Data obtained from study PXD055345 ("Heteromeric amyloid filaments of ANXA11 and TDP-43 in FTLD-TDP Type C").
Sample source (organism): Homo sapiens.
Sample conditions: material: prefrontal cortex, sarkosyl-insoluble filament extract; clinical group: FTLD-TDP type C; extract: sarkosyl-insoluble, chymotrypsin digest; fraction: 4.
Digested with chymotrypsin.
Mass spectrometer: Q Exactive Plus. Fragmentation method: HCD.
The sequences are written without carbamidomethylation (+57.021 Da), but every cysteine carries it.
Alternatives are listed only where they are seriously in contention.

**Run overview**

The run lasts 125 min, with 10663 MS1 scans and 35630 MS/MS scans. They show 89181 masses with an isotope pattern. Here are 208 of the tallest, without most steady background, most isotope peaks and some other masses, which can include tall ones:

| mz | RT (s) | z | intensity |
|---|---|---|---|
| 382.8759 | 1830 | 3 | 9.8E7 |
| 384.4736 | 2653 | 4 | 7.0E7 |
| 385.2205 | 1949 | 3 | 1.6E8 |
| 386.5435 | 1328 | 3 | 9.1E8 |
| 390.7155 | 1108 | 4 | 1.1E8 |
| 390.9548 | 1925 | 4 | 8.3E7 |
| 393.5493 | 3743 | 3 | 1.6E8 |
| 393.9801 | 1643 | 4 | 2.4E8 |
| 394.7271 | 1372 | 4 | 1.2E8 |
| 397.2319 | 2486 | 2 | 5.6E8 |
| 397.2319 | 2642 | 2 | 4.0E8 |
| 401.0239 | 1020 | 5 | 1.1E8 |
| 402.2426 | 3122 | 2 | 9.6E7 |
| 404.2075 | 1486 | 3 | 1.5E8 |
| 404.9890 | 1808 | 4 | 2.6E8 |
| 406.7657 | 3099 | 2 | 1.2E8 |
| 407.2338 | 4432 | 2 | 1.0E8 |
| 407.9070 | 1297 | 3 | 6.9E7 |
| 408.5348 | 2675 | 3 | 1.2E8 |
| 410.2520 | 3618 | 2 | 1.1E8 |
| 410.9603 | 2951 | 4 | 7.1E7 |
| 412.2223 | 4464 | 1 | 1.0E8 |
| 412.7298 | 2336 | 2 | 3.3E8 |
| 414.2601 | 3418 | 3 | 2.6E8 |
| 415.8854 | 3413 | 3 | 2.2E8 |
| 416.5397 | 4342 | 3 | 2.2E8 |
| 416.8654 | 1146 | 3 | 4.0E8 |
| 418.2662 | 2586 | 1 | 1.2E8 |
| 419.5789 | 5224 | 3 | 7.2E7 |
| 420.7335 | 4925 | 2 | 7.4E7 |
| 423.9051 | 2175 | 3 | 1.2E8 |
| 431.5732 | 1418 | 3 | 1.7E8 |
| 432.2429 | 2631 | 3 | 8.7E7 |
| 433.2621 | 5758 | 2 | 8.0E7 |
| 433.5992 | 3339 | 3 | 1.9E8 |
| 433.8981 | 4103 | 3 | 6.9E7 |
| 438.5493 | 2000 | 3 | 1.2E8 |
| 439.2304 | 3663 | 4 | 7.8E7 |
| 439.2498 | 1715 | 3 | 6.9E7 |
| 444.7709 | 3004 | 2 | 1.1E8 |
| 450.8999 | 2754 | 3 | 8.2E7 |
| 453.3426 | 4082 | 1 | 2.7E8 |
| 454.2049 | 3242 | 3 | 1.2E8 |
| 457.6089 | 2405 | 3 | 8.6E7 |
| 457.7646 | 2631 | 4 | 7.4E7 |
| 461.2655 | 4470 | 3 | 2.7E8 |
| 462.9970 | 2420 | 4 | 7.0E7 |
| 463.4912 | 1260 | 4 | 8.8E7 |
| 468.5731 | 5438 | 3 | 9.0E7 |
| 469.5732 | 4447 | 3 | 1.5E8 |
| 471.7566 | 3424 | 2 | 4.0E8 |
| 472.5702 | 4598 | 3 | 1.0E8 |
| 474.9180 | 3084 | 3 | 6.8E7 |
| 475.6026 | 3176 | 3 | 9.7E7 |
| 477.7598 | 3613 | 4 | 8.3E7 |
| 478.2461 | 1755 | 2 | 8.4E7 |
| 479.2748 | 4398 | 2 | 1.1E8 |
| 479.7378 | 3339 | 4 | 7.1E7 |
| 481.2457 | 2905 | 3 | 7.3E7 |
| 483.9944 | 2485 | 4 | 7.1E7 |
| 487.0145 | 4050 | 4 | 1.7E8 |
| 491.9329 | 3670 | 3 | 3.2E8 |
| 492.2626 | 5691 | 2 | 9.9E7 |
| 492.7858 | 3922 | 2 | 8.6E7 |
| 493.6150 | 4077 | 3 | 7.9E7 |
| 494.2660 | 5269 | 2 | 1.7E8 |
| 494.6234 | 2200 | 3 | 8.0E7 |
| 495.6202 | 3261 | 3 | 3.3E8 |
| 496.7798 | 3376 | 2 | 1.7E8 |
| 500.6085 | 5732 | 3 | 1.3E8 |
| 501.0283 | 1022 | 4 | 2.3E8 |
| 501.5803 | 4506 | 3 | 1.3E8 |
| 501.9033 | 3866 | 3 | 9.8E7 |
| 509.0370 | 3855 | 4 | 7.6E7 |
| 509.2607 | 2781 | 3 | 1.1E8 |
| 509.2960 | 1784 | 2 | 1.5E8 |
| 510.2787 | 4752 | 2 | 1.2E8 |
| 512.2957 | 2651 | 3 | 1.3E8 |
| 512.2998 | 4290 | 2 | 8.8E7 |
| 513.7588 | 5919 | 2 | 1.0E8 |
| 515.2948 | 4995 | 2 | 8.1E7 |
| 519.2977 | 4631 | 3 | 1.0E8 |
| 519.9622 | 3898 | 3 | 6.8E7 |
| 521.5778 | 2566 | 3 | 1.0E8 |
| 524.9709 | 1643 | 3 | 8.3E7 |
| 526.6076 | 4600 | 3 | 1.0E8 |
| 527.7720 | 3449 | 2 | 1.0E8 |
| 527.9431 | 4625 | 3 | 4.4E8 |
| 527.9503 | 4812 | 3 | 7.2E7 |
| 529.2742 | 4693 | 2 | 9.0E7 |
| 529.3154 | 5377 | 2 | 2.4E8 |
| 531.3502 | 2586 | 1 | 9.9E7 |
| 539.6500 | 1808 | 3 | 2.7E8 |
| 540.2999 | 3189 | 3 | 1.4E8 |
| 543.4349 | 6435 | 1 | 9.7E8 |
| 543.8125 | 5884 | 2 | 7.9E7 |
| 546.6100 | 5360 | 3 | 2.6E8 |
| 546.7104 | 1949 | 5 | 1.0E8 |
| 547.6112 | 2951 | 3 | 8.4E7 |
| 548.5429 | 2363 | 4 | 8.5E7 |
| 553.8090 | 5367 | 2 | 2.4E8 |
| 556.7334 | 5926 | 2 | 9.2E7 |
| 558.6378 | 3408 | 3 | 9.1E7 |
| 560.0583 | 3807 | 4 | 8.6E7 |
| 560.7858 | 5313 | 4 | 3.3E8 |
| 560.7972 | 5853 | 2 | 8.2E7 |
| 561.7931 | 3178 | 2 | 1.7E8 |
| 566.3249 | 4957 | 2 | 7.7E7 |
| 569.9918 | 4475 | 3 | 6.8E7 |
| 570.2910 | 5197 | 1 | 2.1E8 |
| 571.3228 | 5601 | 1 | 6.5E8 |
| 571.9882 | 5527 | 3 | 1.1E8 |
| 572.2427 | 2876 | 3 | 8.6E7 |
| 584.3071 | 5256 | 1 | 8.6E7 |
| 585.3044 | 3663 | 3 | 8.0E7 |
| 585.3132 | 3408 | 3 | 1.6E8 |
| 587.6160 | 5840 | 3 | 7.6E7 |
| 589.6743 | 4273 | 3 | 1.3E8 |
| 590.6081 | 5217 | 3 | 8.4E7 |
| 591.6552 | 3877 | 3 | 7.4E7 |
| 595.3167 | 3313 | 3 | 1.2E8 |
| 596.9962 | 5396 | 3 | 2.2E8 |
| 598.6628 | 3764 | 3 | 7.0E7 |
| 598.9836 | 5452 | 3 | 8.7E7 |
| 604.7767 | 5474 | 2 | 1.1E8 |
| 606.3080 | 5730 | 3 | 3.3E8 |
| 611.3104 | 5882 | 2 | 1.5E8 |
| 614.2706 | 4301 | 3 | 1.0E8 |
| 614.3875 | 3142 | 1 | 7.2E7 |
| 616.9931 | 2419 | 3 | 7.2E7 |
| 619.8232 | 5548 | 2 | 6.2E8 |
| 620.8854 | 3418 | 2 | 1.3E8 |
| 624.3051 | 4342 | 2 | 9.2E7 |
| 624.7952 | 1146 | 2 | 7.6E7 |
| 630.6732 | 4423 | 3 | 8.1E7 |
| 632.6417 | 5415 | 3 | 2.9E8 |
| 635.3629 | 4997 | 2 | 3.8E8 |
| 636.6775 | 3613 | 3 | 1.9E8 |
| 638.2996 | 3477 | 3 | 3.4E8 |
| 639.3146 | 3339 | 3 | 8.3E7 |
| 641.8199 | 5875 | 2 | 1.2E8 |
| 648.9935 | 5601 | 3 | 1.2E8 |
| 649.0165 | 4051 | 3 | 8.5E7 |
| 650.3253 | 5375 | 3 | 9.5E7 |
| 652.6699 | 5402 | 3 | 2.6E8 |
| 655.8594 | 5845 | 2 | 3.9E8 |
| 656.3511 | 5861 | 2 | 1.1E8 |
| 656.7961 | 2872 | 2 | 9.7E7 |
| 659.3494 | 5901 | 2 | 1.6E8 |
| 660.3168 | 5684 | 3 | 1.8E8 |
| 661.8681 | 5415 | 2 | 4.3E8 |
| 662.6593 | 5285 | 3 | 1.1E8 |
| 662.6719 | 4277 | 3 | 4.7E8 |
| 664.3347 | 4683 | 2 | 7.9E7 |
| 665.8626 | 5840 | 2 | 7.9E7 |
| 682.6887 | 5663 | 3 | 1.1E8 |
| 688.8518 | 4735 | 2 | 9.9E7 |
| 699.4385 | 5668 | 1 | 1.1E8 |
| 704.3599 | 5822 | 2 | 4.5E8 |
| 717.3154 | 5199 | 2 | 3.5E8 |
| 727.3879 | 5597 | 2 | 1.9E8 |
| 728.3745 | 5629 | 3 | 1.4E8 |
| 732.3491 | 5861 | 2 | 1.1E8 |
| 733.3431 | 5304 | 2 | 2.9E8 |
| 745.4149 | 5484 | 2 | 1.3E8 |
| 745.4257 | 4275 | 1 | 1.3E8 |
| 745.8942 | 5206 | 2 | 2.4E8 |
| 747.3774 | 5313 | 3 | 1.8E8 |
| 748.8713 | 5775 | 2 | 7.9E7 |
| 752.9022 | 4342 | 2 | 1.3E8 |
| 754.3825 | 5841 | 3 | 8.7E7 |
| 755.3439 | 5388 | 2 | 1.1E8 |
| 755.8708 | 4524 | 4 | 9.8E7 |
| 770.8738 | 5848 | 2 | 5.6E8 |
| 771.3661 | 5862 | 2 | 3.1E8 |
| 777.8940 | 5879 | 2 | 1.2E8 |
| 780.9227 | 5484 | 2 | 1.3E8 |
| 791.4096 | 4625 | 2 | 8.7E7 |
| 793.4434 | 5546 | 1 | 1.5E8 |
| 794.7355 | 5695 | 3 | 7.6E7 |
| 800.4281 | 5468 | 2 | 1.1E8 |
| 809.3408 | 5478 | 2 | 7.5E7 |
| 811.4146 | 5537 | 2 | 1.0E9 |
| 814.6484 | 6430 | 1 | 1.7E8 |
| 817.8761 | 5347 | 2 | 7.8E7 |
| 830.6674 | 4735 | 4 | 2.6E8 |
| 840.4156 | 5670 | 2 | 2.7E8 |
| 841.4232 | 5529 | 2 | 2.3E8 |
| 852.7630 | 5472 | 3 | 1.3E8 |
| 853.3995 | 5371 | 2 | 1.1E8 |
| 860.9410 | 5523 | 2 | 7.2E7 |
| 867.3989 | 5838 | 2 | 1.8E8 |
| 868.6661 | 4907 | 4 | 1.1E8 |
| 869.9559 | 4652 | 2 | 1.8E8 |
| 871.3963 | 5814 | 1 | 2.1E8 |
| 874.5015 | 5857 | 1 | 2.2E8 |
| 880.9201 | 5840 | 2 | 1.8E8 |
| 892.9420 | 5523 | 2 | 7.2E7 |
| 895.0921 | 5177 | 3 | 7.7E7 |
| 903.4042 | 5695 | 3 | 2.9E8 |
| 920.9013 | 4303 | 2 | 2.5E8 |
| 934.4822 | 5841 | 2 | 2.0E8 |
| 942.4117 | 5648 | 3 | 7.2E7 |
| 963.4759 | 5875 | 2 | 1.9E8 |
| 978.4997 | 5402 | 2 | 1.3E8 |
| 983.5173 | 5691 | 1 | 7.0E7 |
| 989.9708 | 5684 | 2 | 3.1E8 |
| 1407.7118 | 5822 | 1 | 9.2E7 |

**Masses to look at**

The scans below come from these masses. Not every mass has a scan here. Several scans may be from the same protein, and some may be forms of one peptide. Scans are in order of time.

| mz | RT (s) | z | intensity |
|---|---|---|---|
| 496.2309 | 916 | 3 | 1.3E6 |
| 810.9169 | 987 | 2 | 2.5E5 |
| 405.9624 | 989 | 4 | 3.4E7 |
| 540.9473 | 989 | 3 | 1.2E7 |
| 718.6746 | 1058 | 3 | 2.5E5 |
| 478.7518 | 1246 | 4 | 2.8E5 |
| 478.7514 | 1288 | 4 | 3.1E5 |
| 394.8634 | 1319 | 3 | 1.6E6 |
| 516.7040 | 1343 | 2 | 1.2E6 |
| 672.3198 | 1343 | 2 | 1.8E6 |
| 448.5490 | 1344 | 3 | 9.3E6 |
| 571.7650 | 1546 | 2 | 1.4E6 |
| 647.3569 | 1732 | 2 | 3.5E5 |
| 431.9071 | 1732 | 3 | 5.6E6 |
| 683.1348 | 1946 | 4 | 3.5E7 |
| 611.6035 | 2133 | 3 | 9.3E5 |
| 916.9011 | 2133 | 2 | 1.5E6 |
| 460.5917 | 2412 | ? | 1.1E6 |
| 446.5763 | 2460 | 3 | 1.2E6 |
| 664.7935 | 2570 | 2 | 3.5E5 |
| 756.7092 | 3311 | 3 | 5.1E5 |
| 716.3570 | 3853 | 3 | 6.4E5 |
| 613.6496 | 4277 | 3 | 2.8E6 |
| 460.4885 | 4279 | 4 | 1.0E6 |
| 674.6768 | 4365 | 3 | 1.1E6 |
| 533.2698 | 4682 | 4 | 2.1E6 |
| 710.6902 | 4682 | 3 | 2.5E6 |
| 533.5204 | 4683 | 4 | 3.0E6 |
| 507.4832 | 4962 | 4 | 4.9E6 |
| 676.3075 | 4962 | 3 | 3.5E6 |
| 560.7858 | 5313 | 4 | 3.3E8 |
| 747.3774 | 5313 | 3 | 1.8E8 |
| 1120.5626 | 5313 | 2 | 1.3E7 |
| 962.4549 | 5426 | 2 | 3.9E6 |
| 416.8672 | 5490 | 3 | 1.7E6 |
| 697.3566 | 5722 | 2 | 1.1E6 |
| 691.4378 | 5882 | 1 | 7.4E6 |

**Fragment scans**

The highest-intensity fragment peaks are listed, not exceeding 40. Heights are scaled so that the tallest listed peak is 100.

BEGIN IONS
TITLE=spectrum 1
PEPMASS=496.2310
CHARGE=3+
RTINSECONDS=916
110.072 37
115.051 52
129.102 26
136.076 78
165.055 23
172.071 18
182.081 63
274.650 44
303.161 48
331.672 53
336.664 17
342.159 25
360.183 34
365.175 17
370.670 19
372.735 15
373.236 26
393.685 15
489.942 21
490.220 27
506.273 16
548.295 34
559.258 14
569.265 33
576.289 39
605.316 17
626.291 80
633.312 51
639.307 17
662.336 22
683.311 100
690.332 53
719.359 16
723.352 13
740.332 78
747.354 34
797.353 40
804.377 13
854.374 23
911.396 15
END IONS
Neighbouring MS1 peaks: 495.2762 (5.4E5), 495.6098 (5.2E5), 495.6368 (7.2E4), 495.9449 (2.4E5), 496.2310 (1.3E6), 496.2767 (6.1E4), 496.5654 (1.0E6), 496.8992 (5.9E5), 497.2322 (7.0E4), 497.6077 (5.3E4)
Fragment annotation:
y(1) +Y: 182.081
y(5): 569.265
y(6) +G: 626.291
y(7) +G: 683.311
y(7)^2: 342.159
y(8) +G: 740.332
y(8)^2: 370.670
y(9) +G: 797.353
y(10) +G: 854.374
y(11) +G: 911.396
b(2) +GG: 115.051
b(6): 576.289
b(7) +G: 633.312
b(8) +G: 690.332
b(9) +G: 747.354
b(10) +G: 804.377
b(6)-NH3: 559.258
b(8)-H2O^2: 336.664
b(9)-H2O^2: 365.175
b(10)-H2O^2: 393.685
a(6): 548.295
a(7): 605.316
a(8): 662.336
a(9): 719.359
internal GGG: 172.071
imm(Y): 136.076
Candidate: GGR[+28.0313]GGYGGGGGGSRGSY (80%); else none of these (20%)
From: Heterogeneous nuclear ribonucleoprotein A3 (HNRNPA3, P51991), if the peptide is right

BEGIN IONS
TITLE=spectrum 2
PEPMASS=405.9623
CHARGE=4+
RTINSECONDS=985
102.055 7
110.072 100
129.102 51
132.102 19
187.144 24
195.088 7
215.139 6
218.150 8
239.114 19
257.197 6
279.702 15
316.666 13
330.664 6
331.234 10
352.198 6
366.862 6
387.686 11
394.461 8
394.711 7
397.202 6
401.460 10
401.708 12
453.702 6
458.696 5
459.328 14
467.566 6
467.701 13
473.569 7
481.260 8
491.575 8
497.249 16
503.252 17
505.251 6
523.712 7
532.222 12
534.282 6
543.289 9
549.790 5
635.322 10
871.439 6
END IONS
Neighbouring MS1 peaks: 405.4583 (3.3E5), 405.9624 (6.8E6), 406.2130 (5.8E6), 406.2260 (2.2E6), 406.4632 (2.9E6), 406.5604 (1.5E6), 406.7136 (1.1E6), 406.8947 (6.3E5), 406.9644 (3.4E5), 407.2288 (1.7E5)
Fragment annotation:
y(1) +L: 132.102
y(3) +KA: 331.234
y(4) +K: 459.328
y(5)^2 +V: 279.702
y(8)^2 +NCE: 481.260
y(9)^2 +H: 549.790
y(9)^3: 366.862
y(11)^2 +NG: 635.322
b(2) +HT: 239.114
b(3) +I: 352.198
b(6)^2 +NGH: 330.664
b(7)^2 +N: 387.686
b(8)^2 +C: 467.701
b(9)^2 +E: 532.222
b(12)^3 +VKK: 473.569
b(13)^3 +A: 497.249
b(5)-H2O: 505.251
b(8)-H2O^2: 458.696
b(9)-NH3^2: 523.712
prec-H2O^4: 401.460
prec-NH3^4: 401.708
internal TI-CO: 187.144
internal GH: 195.088
internal TI: 215.139
internal KK: 257.197
imm(E): 102.055
imm(H): 110.072
Candidate: HTINGHNCEVKKAL (99%)
From: Heterogeneous nuclear ribonucleoprotein A3 (HNRNPA3, P51991)

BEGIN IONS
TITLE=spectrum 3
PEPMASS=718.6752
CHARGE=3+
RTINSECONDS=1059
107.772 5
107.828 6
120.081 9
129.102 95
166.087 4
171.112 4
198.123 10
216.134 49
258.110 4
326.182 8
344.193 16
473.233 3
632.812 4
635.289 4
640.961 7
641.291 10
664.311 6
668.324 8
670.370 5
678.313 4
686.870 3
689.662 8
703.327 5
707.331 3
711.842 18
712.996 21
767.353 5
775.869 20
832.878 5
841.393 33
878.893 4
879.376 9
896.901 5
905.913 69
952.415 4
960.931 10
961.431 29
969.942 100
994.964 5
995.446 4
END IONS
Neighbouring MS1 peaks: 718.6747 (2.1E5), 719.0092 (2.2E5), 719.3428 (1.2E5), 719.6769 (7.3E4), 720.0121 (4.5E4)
Fragment annotation:
y(1) +F: 166.087
y(13)^2: 632.812
y(14)^2 +A: 668.324
y(15)^2 +S: 711.842
y(16)^2 +Q: 775.869
y(17)^2 +M: 841.393
y(18)^2 +E: 905.913
y(19)^2 +Q: 969.942
y(20)^3 +K: 689.662
b(2) +SK: 216.134
b(3) +Q: 344.193
b(4) +E: 473.233
b(20)^2: 994.964
y(15)-NH3^2: 703.327
y(16)-NH3^2: 767.353
y(17)-NH3^2: 832.878
y(18)-H2O^2: 896.901
y(19)-H2O^2: 960.931
y(19)-NH3^2: 961.431
b(2)-H2O: 198.123
b(3)-H2O: 326.182
prec-NH3^3: 712.996
internal QE: 258.110
imm(F): 120.081
Candidate: SKQEMQSAGSQR[+28.0313]GRGGGSGNF (20%); else SKQEMQSAGSQRGR[+28.0313]GGGSGNF (20%); else none of these (60%)
The fragments leave the site open.
From: Heterogeneous nuclear ribonucleoprotein A3 (HNRNPA3, P51991), if the peptide is right

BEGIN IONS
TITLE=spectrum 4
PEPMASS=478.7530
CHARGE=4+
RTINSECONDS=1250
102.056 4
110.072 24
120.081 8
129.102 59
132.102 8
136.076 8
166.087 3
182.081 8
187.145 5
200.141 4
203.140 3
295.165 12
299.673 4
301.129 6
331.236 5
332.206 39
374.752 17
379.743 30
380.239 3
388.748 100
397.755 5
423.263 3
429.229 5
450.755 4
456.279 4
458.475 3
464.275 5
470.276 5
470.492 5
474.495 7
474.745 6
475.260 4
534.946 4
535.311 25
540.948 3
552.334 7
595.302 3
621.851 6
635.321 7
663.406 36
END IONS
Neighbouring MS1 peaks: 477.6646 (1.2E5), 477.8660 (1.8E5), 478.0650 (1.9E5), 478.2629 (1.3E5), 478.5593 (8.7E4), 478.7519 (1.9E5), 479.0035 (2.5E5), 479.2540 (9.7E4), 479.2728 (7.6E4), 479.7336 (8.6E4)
Relative to scan 2, the neutral mass is about 291.16 Da heavier. Recurring here: that scan's y(1), y(3) and y(11)^2.
Fragment annotation:
y(1) +L: 132.102
y(2) +A: 203.140
y(3) +K: 331.236
y(11)^2: 635.321
y(14)^3 +HTI: 540.948
y(15)^3 +Y: 595.302
b(3) +KYH: 429.229
prec-NH3^4: 474.495
imm(E): 102.056
imm(H): 110.072
imm(Y): 136.076
prec-NH3^4 13C: 474.745
Candidate: KYHTINGHNCEVKKAL (90%)
From: Heterogeneous nuclear ribonucleoprotein A3 (HNRNPA3, P51991)

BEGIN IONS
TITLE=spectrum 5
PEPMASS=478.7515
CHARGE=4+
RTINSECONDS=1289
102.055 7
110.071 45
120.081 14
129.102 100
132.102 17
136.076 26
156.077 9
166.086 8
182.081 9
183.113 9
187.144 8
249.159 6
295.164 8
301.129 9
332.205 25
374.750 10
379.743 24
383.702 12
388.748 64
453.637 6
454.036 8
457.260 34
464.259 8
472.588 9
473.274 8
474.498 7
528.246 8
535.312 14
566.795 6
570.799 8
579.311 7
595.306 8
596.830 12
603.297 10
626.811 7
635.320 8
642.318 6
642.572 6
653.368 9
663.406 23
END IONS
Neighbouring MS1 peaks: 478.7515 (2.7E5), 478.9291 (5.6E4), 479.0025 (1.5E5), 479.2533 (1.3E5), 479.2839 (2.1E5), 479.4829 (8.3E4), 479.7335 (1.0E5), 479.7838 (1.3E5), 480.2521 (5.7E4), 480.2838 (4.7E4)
Same precursor as scan 4. The peaks in common include scan 4's y(1), y(11)^2 and y(15)^3.
Fragment annotation:
y(1) +L: 132.102
y(11)^2: 635.320
y(15)^3: 595.306
y(11)-NH3^2: 626.811
prec-NH3^4: 474.498
imm(E): 102.055
imm(H): 110.071
imm(Y): 136.076
Candidate: KYHTINGHNCEVKKAL (60%); else none of these (40%)
From: Heterogeneous nuclear ribonucleoprotein A3 (HNRNPA3, P51991), if the peptide is right

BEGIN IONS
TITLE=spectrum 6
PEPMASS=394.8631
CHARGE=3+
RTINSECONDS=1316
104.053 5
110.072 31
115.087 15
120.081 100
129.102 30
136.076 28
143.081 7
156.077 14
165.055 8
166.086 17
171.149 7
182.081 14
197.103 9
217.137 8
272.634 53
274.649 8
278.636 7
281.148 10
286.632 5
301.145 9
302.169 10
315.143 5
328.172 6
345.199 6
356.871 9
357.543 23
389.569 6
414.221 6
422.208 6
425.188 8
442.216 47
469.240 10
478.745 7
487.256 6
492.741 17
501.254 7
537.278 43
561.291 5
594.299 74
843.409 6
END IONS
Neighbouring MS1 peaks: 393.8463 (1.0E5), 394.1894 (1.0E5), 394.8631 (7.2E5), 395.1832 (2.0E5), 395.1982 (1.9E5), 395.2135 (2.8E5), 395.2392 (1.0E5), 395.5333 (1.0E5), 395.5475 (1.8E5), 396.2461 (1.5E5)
Fragment annotation:
y(1) +Y: 182.081
y(5): 537.278
y(6) +G: 594.299
b(4): 328.172
b(5) +N: 442.216
b(11)^2: 501.254
b(2)-NH3: 197.103
b(4)-NH3^2: 156.077
b(5)-NH3: 425.188
b(6)-NH3^2: 286.632
b(7)-NH3^2: 315.143
b(11)-NH3^2: 492.741
a(5): 414.221
imm(F): 120.081
imm(Y): 136.076
Candidate: GRGGNFGGR[+28.0313]GGY (35%); else none of these (65%)
From: Heterogeneous nuclear ribonucleoprotein A3 (HNRNPA3, P51991), if the peptide is right

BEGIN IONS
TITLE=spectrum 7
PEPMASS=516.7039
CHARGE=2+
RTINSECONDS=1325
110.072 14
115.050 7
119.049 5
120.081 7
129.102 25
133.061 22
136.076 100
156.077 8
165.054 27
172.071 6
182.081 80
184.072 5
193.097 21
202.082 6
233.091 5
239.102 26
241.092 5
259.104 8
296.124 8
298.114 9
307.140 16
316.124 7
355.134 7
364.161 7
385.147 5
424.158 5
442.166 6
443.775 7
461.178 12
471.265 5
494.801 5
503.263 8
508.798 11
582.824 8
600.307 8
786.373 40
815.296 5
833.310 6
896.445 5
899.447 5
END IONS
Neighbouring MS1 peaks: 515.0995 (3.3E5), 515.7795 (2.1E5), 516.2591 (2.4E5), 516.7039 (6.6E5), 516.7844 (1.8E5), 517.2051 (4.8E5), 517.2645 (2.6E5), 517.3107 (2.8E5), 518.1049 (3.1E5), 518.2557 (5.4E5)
Fragment annotation:
y(1) +Y: 182.081
y(2) +G: 239.102
y(3) +G: 296.124
b(2) +GG: 115.050
b(3) +S: 202.082
b(3)-H2O: 184.072
b(6)-H2O: 461.178
b(12)-H2O: 833.310
internal GGG: 172.071
internal GGGS: 259.104
imm(Y): 136.076
Candidate: GGSYGGGGSGGGY (60%); else GGGYGSGGGSGGY (15%); else GSGGYGGGSGGGY (10%)
Different peptides fit this precursor.

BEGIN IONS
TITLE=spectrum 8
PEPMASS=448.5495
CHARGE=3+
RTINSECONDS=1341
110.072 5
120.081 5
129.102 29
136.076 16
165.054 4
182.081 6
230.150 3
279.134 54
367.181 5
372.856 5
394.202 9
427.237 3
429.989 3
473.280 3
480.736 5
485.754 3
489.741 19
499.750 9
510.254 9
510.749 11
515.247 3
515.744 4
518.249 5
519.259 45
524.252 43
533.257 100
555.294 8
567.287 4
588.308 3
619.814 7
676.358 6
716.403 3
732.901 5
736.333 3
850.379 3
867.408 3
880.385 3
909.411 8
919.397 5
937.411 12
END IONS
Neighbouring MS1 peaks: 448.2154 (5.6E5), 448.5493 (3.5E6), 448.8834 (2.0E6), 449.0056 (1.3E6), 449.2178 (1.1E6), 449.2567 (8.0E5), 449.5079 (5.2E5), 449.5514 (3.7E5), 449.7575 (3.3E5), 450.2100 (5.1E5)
Fragment annotation:
y(1) +Y: 182.081
y(2) +P: 279.134
b(11)^2: 489.741
b(12)^2 +S: 533.257
b(11)-H2O^2: 480.736
b(12)-H2O^2: 524.252
imm(F): 120.081
imm(Y): 136.076
Candidate: KGGSFGGRSSGSPY (90%)
From: Heterogeneous nuclear ribonucleoprotein A3 (HNRNPA3, P51991)

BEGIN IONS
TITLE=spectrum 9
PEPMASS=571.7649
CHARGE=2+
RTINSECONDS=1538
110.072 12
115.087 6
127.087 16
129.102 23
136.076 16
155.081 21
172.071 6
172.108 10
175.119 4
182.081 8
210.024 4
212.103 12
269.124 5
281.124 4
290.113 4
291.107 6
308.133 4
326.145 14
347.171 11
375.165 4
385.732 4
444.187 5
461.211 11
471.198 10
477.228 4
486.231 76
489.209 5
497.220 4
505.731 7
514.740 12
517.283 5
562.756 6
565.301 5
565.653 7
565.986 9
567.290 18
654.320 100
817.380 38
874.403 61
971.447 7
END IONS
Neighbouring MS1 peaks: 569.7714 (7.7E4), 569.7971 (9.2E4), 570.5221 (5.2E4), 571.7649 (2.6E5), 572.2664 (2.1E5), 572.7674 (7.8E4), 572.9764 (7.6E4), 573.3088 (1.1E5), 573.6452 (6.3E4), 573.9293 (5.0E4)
Fragment annotation:
y(1) +Y: 182.081
y(5): 567.290
y(6) +S: 654.320
y(7) +Y: 817.380
y(8) +G: 874.403
y(9) +P: 971.447
y(9)^2: 486.231
y(10)^2 +G: 514.740
b(3) +GGG: 172.071
b(4) +P: 269.124
b(5) +G: 326.145
b(6) +Y: 489.209
y(9)-H2O^2: 477.228
y(10)-H2O^2: 505.731
b(5)-H2O: 308.133
b(6)-H2O: 471.198
a(6): 461.211
prec-H2O^2: 562.756
internal GP-CO: 127.087
internal GP: 155.081
internal GGP: 212.103
internal GPGY: 375.165
imm(Y): 136.076
Candidate: GGGPGYSSR[+28.0313]GGY (85%); else none of these (15%)
From: Heterogeneous nuclear ribonucleoprotein A3 (HNRNPA3, P51991)

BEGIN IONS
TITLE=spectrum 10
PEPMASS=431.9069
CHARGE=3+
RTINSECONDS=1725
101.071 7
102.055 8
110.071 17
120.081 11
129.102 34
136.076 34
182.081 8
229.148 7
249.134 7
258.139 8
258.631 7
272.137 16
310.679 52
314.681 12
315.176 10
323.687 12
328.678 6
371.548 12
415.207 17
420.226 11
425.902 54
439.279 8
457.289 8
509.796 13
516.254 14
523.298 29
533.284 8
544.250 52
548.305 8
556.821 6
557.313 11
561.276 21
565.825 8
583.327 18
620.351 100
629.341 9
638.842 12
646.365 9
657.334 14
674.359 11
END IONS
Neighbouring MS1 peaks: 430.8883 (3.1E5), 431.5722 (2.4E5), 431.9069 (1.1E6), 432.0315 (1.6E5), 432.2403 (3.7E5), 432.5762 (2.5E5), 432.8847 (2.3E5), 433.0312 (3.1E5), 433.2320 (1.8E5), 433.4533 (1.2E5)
Fragment annotation:
y(1) +Y: 182.081
y(4) +GRK: 523.298
y(5) +P: 620.351
y(5)^2: 310.679
y(8)^2 +REL: 509.796
y(9)^2 +F: 583.327
b(4): 561.276
b(5) +L: 674.359
b(9)^2: 556.821
b(3)-NH3: 415.207
b(4)-NH3: 544.250
b(4)-H2O^2: 272.137
b(5)-NH3: 657.334
b(5)-H2O^2: 328.678
b(9)-NH3^2: 548.305
a(1): 101.071
a(4): 533.284
a(5): 646.365
prec-H2O^3: 425.902
internal PGRK: 439.279
imm(E): 102.055
imm(F): 120.081
imm(Y): 136.076
Candidate: QFRELPGRKY (99%)
From: NADH dehydrogenase [ubiquinone] 1 alpha subcomplex subunit 10, mitochondrial (NDUFA10, O95299)

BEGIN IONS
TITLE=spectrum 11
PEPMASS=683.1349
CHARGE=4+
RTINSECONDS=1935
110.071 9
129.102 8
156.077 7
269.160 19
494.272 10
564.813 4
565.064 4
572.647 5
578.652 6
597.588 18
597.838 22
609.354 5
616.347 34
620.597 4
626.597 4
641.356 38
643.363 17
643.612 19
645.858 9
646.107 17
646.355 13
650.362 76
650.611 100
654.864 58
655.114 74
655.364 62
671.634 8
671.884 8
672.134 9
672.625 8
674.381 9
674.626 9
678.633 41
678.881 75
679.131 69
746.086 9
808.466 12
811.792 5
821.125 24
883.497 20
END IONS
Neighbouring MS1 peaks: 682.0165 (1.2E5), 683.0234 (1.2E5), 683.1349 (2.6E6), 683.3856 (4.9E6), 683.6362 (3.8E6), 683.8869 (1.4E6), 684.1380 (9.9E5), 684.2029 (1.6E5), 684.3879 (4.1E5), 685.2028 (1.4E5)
Fragment annotation:
y(2) +HL: 269.160
y(5) +PGA: 494.272
y(8) +SVK: 808.466
y(17)^3: 616.347
y(22)^4: 597.588
b(8): 883.497
b(17)^3: 641.356
b(20)^3 +SVK: 746.086
b(23)^3 +PGA: 821.125
prec-H2O^4: 678.633
prec-NH3^4: 678.881
imm(H): 110.071
y(22)^4 13C: 597.838
prec-NH3^4 13C: 679.131
Candidate: KVDGRVVEPKRAVSREDSVKPGAHL (60%); else none of these (40%)
From: Heterogeneous nuclear ribonucleoprotein A3 (HNRNPA3, P51991), if the peptide is right

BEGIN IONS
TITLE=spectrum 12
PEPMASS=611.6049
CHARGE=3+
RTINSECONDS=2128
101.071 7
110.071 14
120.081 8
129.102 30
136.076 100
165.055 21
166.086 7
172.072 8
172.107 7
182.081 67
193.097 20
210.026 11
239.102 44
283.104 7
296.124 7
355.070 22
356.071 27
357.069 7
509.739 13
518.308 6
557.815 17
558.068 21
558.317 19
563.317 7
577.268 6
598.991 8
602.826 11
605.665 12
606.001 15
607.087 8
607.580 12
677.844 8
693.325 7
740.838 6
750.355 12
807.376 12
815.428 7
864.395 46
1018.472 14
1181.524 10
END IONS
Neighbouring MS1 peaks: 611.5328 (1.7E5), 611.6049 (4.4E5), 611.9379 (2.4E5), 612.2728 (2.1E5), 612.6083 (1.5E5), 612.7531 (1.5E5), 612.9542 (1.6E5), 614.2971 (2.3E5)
Fragment annotation:
y(1) +Y: 182.081
y(2) +G: 239.102
y(3) +G: 296.124
b(7): 693.325
b(8) +G: 750.355
b(9) +G: 807.376
b(10) +G: 864.395
b(12) +PG: 1018.472
b(12)^2: 509.739
b(13) +Y: 1181.524
b(16)^2 +GNQ: 740.838
internal GN: 172.072
imm(Q): 101.071
imm(Y): 136.076
Candidate: SSR[+28.0313]GGYGGGGPGYGNQGGGY (80%); else none of these (20%)
From: Heterogeneous nuclear ribonucleoprotein A3 (HNRNPA3, P51991), if the peptide is right

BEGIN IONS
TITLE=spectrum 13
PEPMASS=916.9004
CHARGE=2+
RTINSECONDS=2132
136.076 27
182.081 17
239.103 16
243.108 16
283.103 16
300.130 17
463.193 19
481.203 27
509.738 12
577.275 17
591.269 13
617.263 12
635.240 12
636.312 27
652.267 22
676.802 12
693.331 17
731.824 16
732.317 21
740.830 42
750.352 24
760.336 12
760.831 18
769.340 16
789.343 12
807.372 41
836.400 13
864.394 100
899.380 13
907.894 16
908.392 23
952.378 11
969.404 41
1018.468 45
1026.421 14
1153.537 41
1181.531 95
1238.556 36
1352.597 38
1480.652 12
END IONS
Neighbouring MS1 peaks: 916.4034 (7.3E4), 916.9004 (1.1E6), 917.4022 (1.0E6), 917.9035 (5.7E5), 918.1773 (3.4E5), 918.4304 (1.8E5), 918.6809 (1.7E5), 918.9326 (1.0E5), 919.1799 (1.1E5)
Fragment annotation:
y(1) +Y: 182.081
y(2) +G: 239.103
y(5) +QGG: 481.203
y(7) +GN: 652.267
y(10) +PGY: 969.404
y(11) +G: 1026.421
b(6): 636.312
b(7) +G: 693.331
b(8) +G: 750.352
b(9) +G: 807.372
b(10) +G: 864.394
b(12) +PG: 1018.468
b(12)^2: 509.738
b(13) +Y: 1181.531
b(13)^2: 591.269
b(14) +G: 1238.556
b(15) +N: 1352.597
b(15)^2: 676.802
b(16) +Q: 1480.652
b(16)^2: 740.830
b(17)^2 +G: 769.340
y(7)-NH3: 635.240
y(10)-NH3: 952.378
b(16)-H2O^2: 731.824
b(16)-NH3^2: 732.317
b(17)-H2O^2: 760.336
b(17)-NH3^2: 760.831
b(18)-NH3^2: 789.343
a(10): 836.400
a(13): 1153.537
prec-H2O^2: 907.894
prec-NH3^2: 908.392
internal NQ: 243.108
internal GNQ: 300.130
internal YGNQ: 463.193
internal PGYGNQ: 617.263
imm(Y): 136.076
Candidate: SSR[+28.0313]GGYGGGGPGYGNQGGGY (80%); else none of these (20%)
From: Heterogeneous nuclear ribonucleoprotein A3 (HNRNPA3, P51991), if the peptide is right

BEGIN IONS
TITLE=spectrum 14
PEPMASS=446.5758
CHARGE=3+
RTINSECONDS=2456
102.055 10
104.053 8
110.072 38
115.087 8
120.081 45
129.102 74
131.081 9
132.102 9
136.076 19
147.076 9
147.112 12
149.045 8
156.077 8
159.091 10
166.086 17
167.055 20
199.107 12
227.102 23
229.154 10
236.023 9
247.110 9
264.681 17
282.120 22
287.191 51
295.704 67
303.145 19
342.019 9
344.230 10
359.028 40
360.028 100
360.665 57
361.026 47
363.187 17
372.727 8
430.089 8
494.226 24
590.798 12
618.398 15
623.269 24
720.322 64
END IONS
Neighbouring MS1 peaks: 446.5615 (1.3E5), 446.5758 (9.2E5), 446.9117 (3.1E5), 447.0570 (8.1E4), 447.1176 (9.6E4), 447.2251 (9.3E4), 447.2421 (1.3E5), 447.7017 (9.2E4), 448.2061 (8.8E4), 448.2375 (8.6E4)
Fragment annotation:
y(1) +K: 147.112
y(3) +SE: 363.187
y(4) +M: 494.226
y(5) +E: 623.269
y(6) +P: 720.322
y(6)^2: 360.665
b(2)^2 +KK: 129.102
b(5) +TFL: 618.398
imm(E): 102.055
imm(M): 104.053
imm(F): 120.081
Candidate: KKTFLPEMSEK (99%)
From: NADH dehydrogenase [ubiquinone] 1 alpha subcomplex subunit 10, mitochondrial (NDUFA10, O95299)

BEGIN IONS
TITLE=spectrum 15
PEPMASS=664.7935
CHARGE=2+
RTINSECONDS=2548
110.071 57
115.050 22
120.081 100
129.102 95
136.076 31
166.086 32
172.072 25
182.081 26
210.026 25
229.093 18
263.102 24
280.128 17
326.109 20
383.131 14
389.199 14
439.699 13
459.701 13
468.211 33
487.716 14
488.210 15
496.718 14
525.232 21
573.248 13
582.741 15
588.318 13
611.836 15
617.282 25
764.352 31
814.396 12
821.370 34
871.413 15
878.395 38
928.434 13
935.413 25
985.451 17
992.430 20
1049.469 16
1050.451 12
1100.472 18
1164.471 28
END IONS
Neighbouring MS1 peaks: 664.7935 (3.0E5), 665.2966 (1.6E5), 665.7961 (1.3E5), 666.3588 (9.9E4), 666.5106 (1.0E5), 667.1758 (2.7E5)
Fragment annotation:
y(1) +F: 166.086
y(2) +N: 280.128
b(3) +M[+15.9949]GR[+28.0313]: 389.199
b(6) +GGN: 617.282
b(7) +F: 764.352
b(8) +G: 821.370
b(9) +G: 878.395
b(9)^2: 439.699
b(10) +G: 935.413
b(10)^2: 468.211
b(11) +G: 992.430
b(11)^2: 496.718
b(12)^2 +G: 525.232
y(2)-NH3: 263.102
b(9)-CH4SO: 814.396
b(10)-CH4SO: 871.413
b(10)-NH3^2: 459.701
b(11)-CH4SO: 928.434
b(11)-H2O^2: 487.716
b(11)-NH3^2: 488.210
b(13)-H2O^2: 573.248
internal GG: 115.050
internal GN: 172.072
internal GGN: 229.093
imm(F): 120.081
Candidate: M[+15.9949]GR[+28.0313]GGNFGGGGGNF (85%); else none of these (15%)
From: Heterogeneous nuclear ribonucleoprotein A3 (HNRNPA3, P51991)

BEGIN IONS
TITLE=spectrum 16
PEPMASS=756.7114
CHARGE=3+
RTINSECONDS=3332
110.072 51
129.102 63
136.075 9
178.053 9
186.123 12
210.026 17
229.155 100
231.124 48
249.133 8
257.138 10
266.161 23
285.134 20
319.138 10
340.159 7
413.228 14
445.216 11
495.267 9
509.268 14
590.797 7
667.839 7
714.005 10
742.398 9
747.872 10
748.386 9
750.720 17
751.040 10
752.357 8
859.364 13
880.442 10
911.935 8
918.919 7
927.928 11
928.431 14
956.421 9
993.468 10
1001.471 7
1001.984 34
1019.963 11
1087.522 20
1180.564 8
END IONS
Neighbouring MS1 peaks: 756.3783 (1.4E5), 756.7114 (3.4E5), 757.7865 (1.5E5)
Fragment annotation:
y(2) +PL: 229.155
y(11): 1087.522
y(19)^2: 1001.471
b(2) +KH: 266.161
b(3) +F: 413.228
b(9)^2: 509.268
b(10)^2 +Y: 590.797
b(2)-NH3: 249.133
b(17)-NH3^2: 918.919
imm(H): 110.072
imm(Y): 136.075
Candidate: KHFPEAGIHYPDSTTGDGKPL isolated at M+1 (90%)
From: NADH dehydrogenase [ubiquinone] 1 alpha subcomplex subunit 10, mitochondrial (NDUFA10, O95299)

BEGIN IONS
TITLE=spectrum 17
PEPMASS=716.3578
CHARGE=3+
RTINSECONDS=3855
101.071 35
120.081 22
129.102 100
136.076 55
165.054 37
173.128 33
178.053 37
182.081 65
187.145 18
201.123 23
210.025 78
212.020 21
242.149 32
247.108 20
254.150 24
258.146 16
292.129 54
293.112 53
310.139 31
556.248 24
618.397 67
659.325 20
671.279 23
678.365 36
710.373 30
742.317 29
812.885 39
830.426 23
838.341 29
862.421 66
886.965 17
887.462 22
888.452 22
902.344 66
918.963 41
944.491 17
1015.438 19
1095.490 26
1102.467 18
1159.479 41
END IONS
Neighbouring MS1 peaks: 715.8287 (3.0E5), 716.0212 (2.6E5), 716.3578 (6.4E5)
Fragment annotation:
y(1) +Y: 182.081
y(2) +Q: 310.139
b(2)^2 +KK: 129.102
b(5) +TFL: 618.397
b(13)^2: 812.885
b(14)^2 +V: 862.421
b(15)^2 +L: 918.963
y(2)-H2O: 292.129
y(2)-NH3: 293.112
imm(Q): 101.071
imm(F): 120.081
imm(Y): 136.076
Candidate: KKTFLPEM[+15.9949]SEKCEVLQY isolated at M+1 (90%)
From: NADH dehydrogenase [ubiquinone] 1 alpha subcomplex subunit 10, mitochondrial (NDUFA10, O95299)

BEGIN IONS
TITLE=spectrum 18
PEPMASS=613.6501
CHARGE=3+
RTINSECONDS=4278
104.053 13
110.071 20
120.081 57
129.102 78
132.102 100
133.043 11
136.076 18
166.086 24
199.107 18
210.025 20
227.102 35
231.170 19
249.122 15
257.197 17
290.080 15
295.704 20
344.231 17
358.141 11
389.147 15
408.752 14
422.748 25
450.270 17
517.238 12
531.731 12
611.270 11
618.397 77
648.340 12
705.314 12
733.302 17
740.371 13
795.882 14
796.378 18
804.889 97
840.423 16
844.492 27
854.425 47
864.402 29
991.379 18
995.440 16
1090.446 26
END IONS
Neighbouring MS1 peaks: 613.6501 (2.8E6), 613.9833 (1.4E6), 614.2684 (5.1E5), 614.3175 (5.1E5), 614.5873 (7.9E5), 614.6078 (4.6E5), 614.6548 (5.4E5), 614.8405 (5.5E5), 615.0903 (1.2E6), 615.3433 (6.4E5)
Against scan 14, this peptide measures about 501.22 Da heavier. The peaks in common include that scan's b(2)^2 and b(5). Moved by the same mass: that scan's y(1) to 648.340 (y(5) here).
Fragment annotation:
y(1) +L: 132.102
y(2) +V: 231.170
y(5) +KCE: 648.340
b(2) +KK: 257.197
b(2)^2: 129.102
b(5) +TFL: 618.397
b(7) +PE: 844.492
b(7)^2: 422.748
b(12)^2: 740.371
b(13)^2 +E: 804.889
b(14)^2 +V: 854.425
b(13)-H2O^2: 795.882
b(13)-NH3^2: 796.378
internal PE-CO: 199.107
internal PE: 227.102
internal TF: 249.122
internal CE: 290.080
internal PEM: 358.141
internal CEV: 389.147
imm(M): 104.053
imm(F): 120.081
imm(C(cam)): 133.043
Candidate: KKTFLPEMSEKCEVL (99%)
From: NADH dehydrogenase [ubiquinone] 1 alpha subcomplex subunit 10, mitochondrial (NDUFA10, O95299)

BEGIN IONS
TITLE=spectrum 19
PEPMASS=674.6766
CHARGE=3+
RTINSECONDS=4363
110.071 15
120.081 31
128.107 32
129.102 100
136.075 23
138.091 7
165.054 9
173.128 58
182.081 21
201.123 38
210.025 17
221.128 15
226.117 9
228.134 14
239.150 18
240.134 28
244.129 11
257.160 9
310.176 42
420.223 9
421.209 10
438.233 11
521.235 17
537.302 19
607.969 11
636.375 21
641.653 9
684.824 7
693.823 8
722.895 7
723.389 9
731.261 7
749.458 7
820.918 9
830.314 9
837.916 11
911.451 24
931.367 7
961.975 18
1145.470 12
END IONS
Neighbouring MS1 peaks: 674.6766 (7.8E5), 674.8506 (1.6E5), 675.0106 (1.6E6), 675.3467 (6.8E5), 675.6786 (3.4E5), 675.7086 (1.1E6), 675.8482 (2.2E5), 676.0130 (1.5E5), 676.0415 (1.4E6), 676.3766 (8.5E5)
Fragment annotation:
y(1) +Y: 182.081
y(2) +K: 310.176
y(3) +Q: 438.233
y(4) +V: 537.302
y(5) +V: 636.375
y(6) +I: 749.458
y(12)^2: 722.895
y(14)^2 +DD: 837.916
y(15)^2 +F: 911.451
y(15)^3: 607.969
y(16)^2 +T: 961.975
y(16)^3: 641.653
b(2) +VT: 201.123
b(10): 1145.470
b(12)^2 +KI: 693.823
y(3)-H2O: 420.223
y(3)-NH3: 421.209
b(12)-H2O^2: 684.824
a(2): 173.128
internal VQ: 228.134
internal DK: 244.129
internal QK: 257.160
imm(H): 110.071
imm(F): 120.081
imm(Y): 136.075
Candidate: VTFDDHDTVDKIVVQKY (99%)
From: Heterogeneous nuclear ribonucleoprotein A3 (HNRNPA3, P51991)

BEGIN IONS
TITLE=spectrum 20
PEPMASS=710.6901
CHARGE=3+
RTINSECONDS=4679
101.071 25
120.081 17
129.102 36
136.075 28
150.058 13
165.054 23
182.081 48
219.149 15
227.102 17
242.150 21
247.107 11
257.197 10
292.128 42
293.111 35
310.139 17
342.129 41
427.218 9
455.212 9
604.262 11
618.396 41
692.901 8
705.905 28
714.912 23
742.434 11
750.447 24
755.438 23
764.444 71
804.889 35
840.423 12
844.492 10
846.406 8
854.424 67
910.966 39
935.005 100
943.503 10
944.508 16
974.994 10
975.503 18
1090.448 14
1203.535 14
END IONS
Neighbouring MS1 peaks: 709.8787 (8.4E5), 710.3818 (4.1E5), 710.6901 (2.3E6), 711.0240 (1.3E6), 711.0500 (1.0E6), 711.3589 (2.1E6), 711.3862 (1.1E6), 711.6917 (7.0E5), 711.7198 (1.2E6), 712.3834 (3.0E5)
Relative to scan 18, the neutral mass is about 291.12 Da heavier. Recurring here: that scan's b(2), b(2)^2, b(5), b(7), b(13)^2 and b(14)^2.
Fragment annotation:
y(1) +Y: 182.081
y(2) +Q: 310.139
b(2) +KK: 257.197
b(2)^2: 129.102
b(5) +TFL: 618.396
b(7) +PE: 844.492
b(13)^2: 804.889
b(14)^2 +V: 854.424
b(15)^2 +L: 910.966
b(16)^2 +Q: 974.994
y(2)-H2O: 292.128
y(2)-NH3: 293.111
imm(Q): 101.071
imm(F): 120.081
imm(Y): 136.075
b(16)^2 13C: 975.503
Candidate: KKTFLPEMSEKCEVLQY (90%)
From: NADH dehydrogenase [ubiquinone] 1 alpha subcomplex subunit 10, mitochondrial (NDUFA10, O95299)

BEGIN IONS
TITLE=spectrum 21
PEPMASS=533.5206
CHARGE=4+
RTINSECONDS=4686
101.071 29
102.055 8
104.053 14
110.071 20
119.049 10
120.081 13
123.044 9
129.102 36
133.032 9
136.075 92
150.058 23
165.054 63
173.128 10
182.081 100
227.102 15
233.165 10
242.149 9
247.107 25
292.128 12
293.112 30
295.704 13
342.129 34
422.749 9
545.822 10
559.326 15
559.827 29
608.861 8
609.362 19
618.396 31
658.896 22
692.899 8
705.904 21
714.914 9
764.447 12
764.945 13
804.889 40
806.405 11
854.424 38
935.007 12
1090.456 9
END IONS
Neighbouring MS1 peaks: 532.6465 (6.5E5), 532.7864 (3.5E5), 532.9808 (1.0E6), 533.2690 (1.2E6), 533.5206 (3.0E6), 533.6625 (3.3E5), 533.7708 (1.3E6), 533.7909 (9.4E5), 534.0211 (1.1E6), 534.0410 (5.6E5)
Fragment annotation:
y(1) +Y: 182.081
b(2)^2 +KK: 129.102
b(5) +TFL: 618.396
b(7)^2 +PE: 422.749
b(13)^2: 804.889
b(14)^2 +V: 854.424
y(2)-H2O: 292.128
y(2)-NH3: 293.112
internal PE: 227.102
internal LQ: 242.149
imm(Q): 101.071
imm(E): 102.055
imm(M): 104.053
imm(F): 120.081
imm(Y): 136.075
Candidate: KKTFLPEMSEKCEVLQY isolated at M+1 (90%)
From: NADH dehydrogenase [ubiquinone] 1 alpha subcomplex subunit 10, mitochondrial (NDUFA10, O95299)

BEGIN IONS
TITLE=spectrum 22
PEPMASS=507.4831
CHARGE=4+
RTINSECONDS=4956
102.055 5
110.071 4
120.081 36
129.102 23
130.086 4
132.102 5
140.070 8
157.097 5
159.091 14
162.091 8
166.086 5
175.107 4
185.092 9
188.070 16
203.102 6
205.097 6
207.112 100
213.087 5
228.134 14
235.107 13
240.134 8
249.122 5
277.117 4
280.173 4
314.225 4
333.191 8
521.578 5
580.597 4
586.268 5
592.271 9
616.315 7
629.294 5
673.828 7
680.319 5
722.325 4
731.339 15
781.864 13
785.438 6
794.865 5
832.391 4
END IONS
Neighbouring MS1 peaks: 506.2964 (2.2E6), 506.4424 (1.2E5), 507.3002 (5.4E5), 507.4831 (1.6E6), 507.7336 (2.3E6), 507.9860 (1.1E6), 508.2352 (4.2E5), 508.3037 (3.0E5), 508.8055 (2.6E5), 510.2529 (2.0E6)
Fragment annotation:
y(1) +W: 205.097
y(2) +K: 333.191
y(9)^2: 616.315
y(10)^2 +D: 673.828
y(11)^2 +D: 731.339
y(12)^2 +T: 781.864
y(12)^3: 521.578
y(13)^2 +T: 832.391
b(2) +SF: 235.107
y(4)-NH3: 592.271
a(2): 207.112
internal TT-CO: 175.107
internal TT-H2O: 185.092
internal TT: 203.102
internal FE-CO: 249.122
internal FE: 277.117
imm(E): 102.055
imm(H): 110.071
imm(F): 120.081
imm(W): 159.091
Candidate: SFETTDDSLREHFEKW (99%)
From: Heterogeneous nuclear ribonucleoprotein A3 (HNRNPA3, P51991)

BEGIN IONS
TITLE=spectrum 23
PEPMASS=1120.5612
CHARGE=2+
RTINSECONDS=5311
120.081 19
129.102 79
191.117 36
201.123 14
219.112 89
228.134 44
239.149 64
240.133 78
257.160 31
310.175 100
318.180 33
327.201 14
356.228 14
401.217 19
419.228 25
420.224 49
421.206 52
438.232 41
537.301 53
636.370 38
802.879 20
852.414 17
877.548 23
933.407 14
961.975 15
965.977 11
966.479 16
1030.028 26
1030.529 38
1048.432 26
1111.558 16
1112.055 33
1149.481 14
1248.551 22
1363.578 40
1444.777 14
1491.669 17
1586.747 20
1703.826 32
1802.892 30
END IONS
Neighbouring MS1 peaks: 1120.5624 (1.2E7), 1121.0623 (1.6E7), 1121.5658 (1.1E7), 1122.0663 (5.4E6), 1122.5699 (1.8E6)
Compared with scan 19, this peptide measures about 218.10 Da heavier. Shared peaks include that scan's y(2), y(3), y(4), y(5) and y(16)^2. Shifted by that mass, divided by the ion's charge: scan 19's b(2) to 419.228 (b(4) here), b(10) to 1363.578 (b(12) here), b(12)^2 to 802.879 (b(14)^2 here).
Fragment annotation:
y(2) +KY: 310.175
y(3) +Q: 438.232
y(4) +V: 537.301
y(5) +V: 636.370
y(7) +KI: 877.548
y(12): 1444.777
y(16)^2: 961.975
b(2) +AF: 219.112
b(3) +V: 318.180
b(4) +T: 419.228
b(8): 933.407
b(9) +D: 1048.432
b(10) +T: 1149.481
b(11) +V: 1248.551
b(12) +D: 1363.578
b(13) +K: 1491.669
b(14)^2 +I: 802.879
b(15) +V: 1703.826
b(15)^2: 852.414
b(16) +V: 1802.892
b(17)^2 +Q: 965.977
b(18)^2 +K: 1030.028
y(3)-H2O: 420.224
y(3)-NH3: 421.206
b(4)-H2O: 401.217
b(14)-H2O: 1586.747
a(2): 191.117
prec-H2O^2: 1111.558
prec-NH3^2: 1112.055
internal VT: 201.123
internal VQ: 228.134
internal QK: 257.160
internal VVQ: 327.201
internal VQK: 356.228
imm(F): 120.081
b(17)^2 13C: 966.479
b(18)^2 13C: 1030.529
Candidate: AFVTFDDHDTVDKIVVQKY (99%)
From: Heterogeneous nuclear ribonucleoprotein A3 (HNRNPA3, P51991)

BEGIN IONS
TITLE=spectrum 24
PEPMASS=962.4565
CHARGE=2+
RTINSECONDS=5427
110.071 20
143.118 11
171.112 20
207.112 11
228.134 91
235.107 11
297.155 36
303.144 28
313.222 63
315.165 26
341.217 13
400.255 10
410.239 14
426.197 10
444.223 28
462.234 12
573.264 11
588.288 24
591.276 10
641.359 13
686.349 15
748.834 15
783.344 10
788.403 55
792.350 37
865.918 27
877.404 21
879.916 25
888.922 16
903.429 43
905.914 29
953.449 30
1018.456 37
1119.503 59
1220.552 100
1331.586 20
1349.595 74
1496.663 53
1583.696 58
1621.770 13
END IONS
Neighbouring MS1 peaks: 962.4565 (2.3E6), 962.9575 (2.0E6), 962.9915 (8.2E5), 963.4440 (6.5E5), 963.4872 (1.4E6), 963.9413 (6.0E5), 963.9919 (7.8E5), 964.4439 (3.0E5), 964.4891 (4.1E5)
Fragment annotation:
y(2) +HF: 303.144
y(4) +RE: 588.288
y(6) +SL: 788.403
y(7) +D: 903.429
y(8) +D: 1018.456
y(9) +T: 1119.503
y(10) +T: 1220.552
y(11) +E: 1349.595
y(12) +F: 1496.663
y(12)^2: 748.834
y(13) +S: 1583.696
y(13)^2: 792.350
y(15)^2 +GL: 877.404
y(16)^2 +G: 905.914
b(2) +IG: 171.112
b(3) +G: 228.134
b(4) +L: 341.217
b(15): 1621.770
b(16)^2 +H: 879.916
y(11)-H2O: 1331.586
y(13)-H2O^2: 783.344
b(5)-H2O: 410.239
b(7)-H2O: 686.349
a(2): 143.118
a(4): 313.222
prec-H2O^2: 953.449
internal SF-CO: 207.112
internal SF: 235.107
internal GGLS: 315.165
imm(H): 110.071
Candidate: IGGLSFETTDDSLREHF (99%)
From: Heterogeneous nuclear ribonucleoprotein A3 (HNRNPA3, P51991)

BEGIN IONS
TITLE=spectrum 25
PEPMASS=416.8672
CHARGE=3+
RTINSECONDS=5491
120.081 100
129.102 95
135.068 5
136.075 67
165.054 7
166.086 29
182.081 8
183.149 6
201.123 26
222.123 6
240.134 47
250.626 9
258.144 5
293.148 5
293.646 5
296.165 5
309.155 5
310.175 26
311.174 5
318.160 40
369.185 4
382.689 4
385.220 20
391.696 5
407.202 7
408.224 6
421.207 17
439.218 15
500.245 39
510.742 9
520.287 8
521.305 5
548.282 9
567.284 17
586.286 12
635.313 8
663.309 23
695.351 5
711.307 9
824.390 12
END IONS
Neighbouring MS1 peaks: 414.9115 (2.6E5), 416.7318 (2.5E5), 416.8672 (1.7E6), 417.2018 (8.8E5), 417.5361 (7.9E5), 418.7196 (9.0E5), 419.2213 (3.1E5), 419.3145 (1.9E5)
Fragment annotation:
y(1) +Y: 182.081
y(2) +K: 310.175
y(3) +E: 439.218
y(4) +F: 586.286
y(4)^2: 293.646
y(7)^2 +RDY: 510.742
y(8)^2 +L: 567.284
b(3) +N[+0.9840]LR: 385.220
b(4) +D: 500.245
b(4)^2: 250.626
b(5) +Y: 663.309
y(2)-NH3: 293.148
y(3)-H2O: 421.207
a(2): 201.123
a(5): 635.313
internal EK-H2O: 240.134
internal EK: 258.144
internal LRDY: 548.282
imm(F): 120.081
imm(Y): 136.075
Candidate: N[+0.9840]LRDYFEKY (99%)
From: Heterogeneous nuclear ribonucleoprotein A3 (HNRNPA3, P51991)

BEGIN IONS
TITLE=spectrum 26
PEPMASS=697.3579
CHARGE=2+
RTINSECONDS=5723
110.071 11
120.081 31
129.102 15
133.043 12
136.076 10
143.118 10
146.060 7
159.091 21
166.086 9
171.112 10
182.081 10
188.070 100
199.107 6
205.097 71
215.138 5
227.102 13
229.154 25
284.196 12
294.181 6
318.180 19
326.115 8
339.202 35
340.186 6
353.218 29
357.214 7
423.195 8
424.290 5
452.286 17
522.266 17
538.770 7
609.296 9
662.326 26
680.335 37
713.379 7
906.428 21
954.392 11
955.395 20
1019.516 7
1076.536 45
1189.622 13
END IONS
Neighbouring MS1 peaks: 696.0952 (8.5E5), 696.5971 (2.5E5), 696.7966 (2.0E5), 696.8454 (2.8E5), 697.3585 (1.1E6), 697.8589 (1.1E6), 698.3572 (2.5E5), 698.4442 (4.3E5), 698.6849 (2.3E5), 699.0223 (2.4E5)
Fragment annotation:
y(1) +W: 205.097
y(2) +L: 318.180
b(4): 423.195
b(5) +V: 522.266
b(6) +S: 609.296
b(7) +A: 680.335
b(9) +PE: 906.428
b(10) +L: 1019.516
b(11) +G: 1076.536
b(11)^2: 538.770
b(12) +L: 1189.622
b(7)-H2O: 662.326
internal LG-CO: 143.118
internal LG: 171.112
internal PE-CO: 199.107
internal PE: 227.102
internal LGL: 284.196
internal PEL: 340.186
imm(H): 110.071
imm(W): 159.091
Candidate: LDHGVSAPELGLW (99%)
From: Major facilitator superfamily domain-containing protein 3 (MFSD3, Q96ES6)

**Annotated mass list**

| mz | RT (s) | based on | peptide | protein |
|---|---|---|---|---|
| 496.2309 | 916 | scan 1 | GGR[+28.0313]GGYGGGGGGSRGSY (uncertain) | HNRNPA3, if the peptide is right |
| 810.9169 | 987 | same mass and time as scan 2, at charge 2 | HTINGHNCEVKKAL | HNRNPA3 |
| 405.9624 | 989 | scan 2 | HTINGHNCEVKKAL | HNRNPA3 |
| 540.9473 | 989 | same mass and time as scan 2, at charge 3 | HTINGHNCEVKKAL | HNRNPA3 |
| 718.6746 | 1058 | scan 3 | SKQEMQSAGSQR[+28.0313]GRGGGSGNF (only a guess) | HNRNPA3, if the peptide is right |
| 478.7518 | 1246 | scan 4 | KYHTINGHNCEVKKAL | HNRNPA3 |
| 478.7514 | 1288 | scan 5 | KYHTINGHNCEVKKAL (uncertain) | HNRNPA3, if the peptide is right |
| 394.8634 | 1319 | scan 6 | GRGGNFGGR[+28.0313]GGY (only a guess) | HNRNPA3, if the peptide is right |
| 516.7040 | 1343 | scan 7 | GGSYGGGGSGGGY (uncertain) | - |
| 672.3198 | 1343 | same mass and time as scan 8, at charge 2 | KGGSFGGRSSGSPY | HNRNPA3 |
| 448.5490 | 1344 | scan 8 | KGGSFGGRSSGSPY | HNRNPA3 |
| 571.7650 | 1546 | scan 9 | GGGPGYSSR[+28.0313]GGY | HNRNPA3 |
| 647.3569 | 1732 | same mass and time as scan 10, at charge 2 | QFRELPGRKY | NDUFA10 |
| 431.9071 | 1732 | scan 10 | QFRELPGRKY | NDUFA10 |
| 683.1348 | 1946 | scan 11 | KVDGRVVEPKRAVSREDSVKPGAHL (uncertain) | HNRNPA3, if the peptide is right |
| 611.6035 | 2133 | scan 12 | SSR[+28.0313]GGYGGGGPGYGNQGGGY (uncertain) | HNRNPA3, if the peptide is right |
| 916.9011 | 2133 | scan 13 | SSR[+28.0313]GGYGGGGPGYGNQGGGY (uncertain) | HNRNPA3, if the peptide is right |
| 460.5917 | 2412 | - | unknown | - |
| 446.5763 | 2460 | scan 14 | KKTFLPEMSEK | NDUFA10 |
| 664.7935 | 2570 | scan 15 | M[+15.9949]GR[+28.0313]GGNFGGGGGNF | HNRNPA3 |
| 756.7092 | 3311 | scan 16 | KHFPEAGIHYPDSTTGDGKPL isolated at M+1 | NDUFA10 |
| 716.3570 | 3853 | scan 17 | KKTFLPEM[+15.9949]SEKCEVLQY isolated at M+1 | NDUFA10 |
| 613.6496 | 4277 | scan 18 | KKTFLPEMSEKCEVL | NDUFA10 |
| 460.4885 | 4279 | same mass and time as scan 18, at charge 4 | KKTFLPEMSEKCEVL | NDUFA10 |
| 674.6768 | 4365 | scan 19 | VTFDDHDTVDKIVVQKY | HNRNPA3 |
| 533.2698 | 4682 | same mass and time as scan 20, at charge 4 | KKTFLPEMSEKCEVLQY | NDUFA10 |
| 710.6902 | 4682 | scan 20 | KKTFLPEMSEKCEVLQY | NDUFA10 |
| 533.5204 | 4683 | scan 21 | KKTFLPEMSEKCEVLQY isolated at M+1 | NDUFA10 |
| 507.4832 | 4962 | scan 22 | SFETTDDSLREHFEKW | HNRNPA3 |
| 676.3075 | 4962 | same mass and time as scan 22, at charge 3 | SFETTDDSLREHFEKW | HNRNPA3 |
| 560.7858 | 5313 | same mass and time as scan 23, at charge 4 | AFVTFDDHDTVDKIVVQKY | HNRNPA3 |
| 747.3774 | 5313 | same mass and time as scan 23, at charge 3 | AFVTFDDHDTVDKIVVQKY | HNRNPA3 |
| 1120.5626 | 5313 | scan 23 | AFVTFDDHDTVDKIVVQKY | HNRNPA3 |
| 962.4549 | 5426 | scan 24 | IGGLSFETTDDSLREHF | HNRNPA3 |
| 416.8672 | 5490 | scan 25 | N[+0.9840]LRDYFEKY | HNRNPA3 |
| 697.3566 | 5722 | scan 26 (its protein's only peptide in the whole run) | LDHGVSAPELGLW | MFSD3 (rests on one peptide) |
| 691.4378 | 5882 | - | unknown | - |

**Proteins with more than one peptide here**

- Scans 2, 4, 8, 9, 15, 19, 22, 23, 24 and 25: 10 peptides of Heterogeneous nuclear ribonucleoprotein A3 (HNRNPA3, P51991). These scans cover residues 39-58, 141-149, 170-202, 224-237, 278-289 and 347-360 of its 378 residues. Scans 1, 3, 5, 6, 11, 12 and 13 may belong here too.
- Scans 10, 14, 16, 17, 18, 20 and 21: 5 peptides of NADH dehydrogenase [ubiquinone] 1 alpha subcomplex subunit 10, mitochondrial (NDUFA10, O95299). These scans cover residues 84-104, 242-258 and 330-339 of its 355 residues.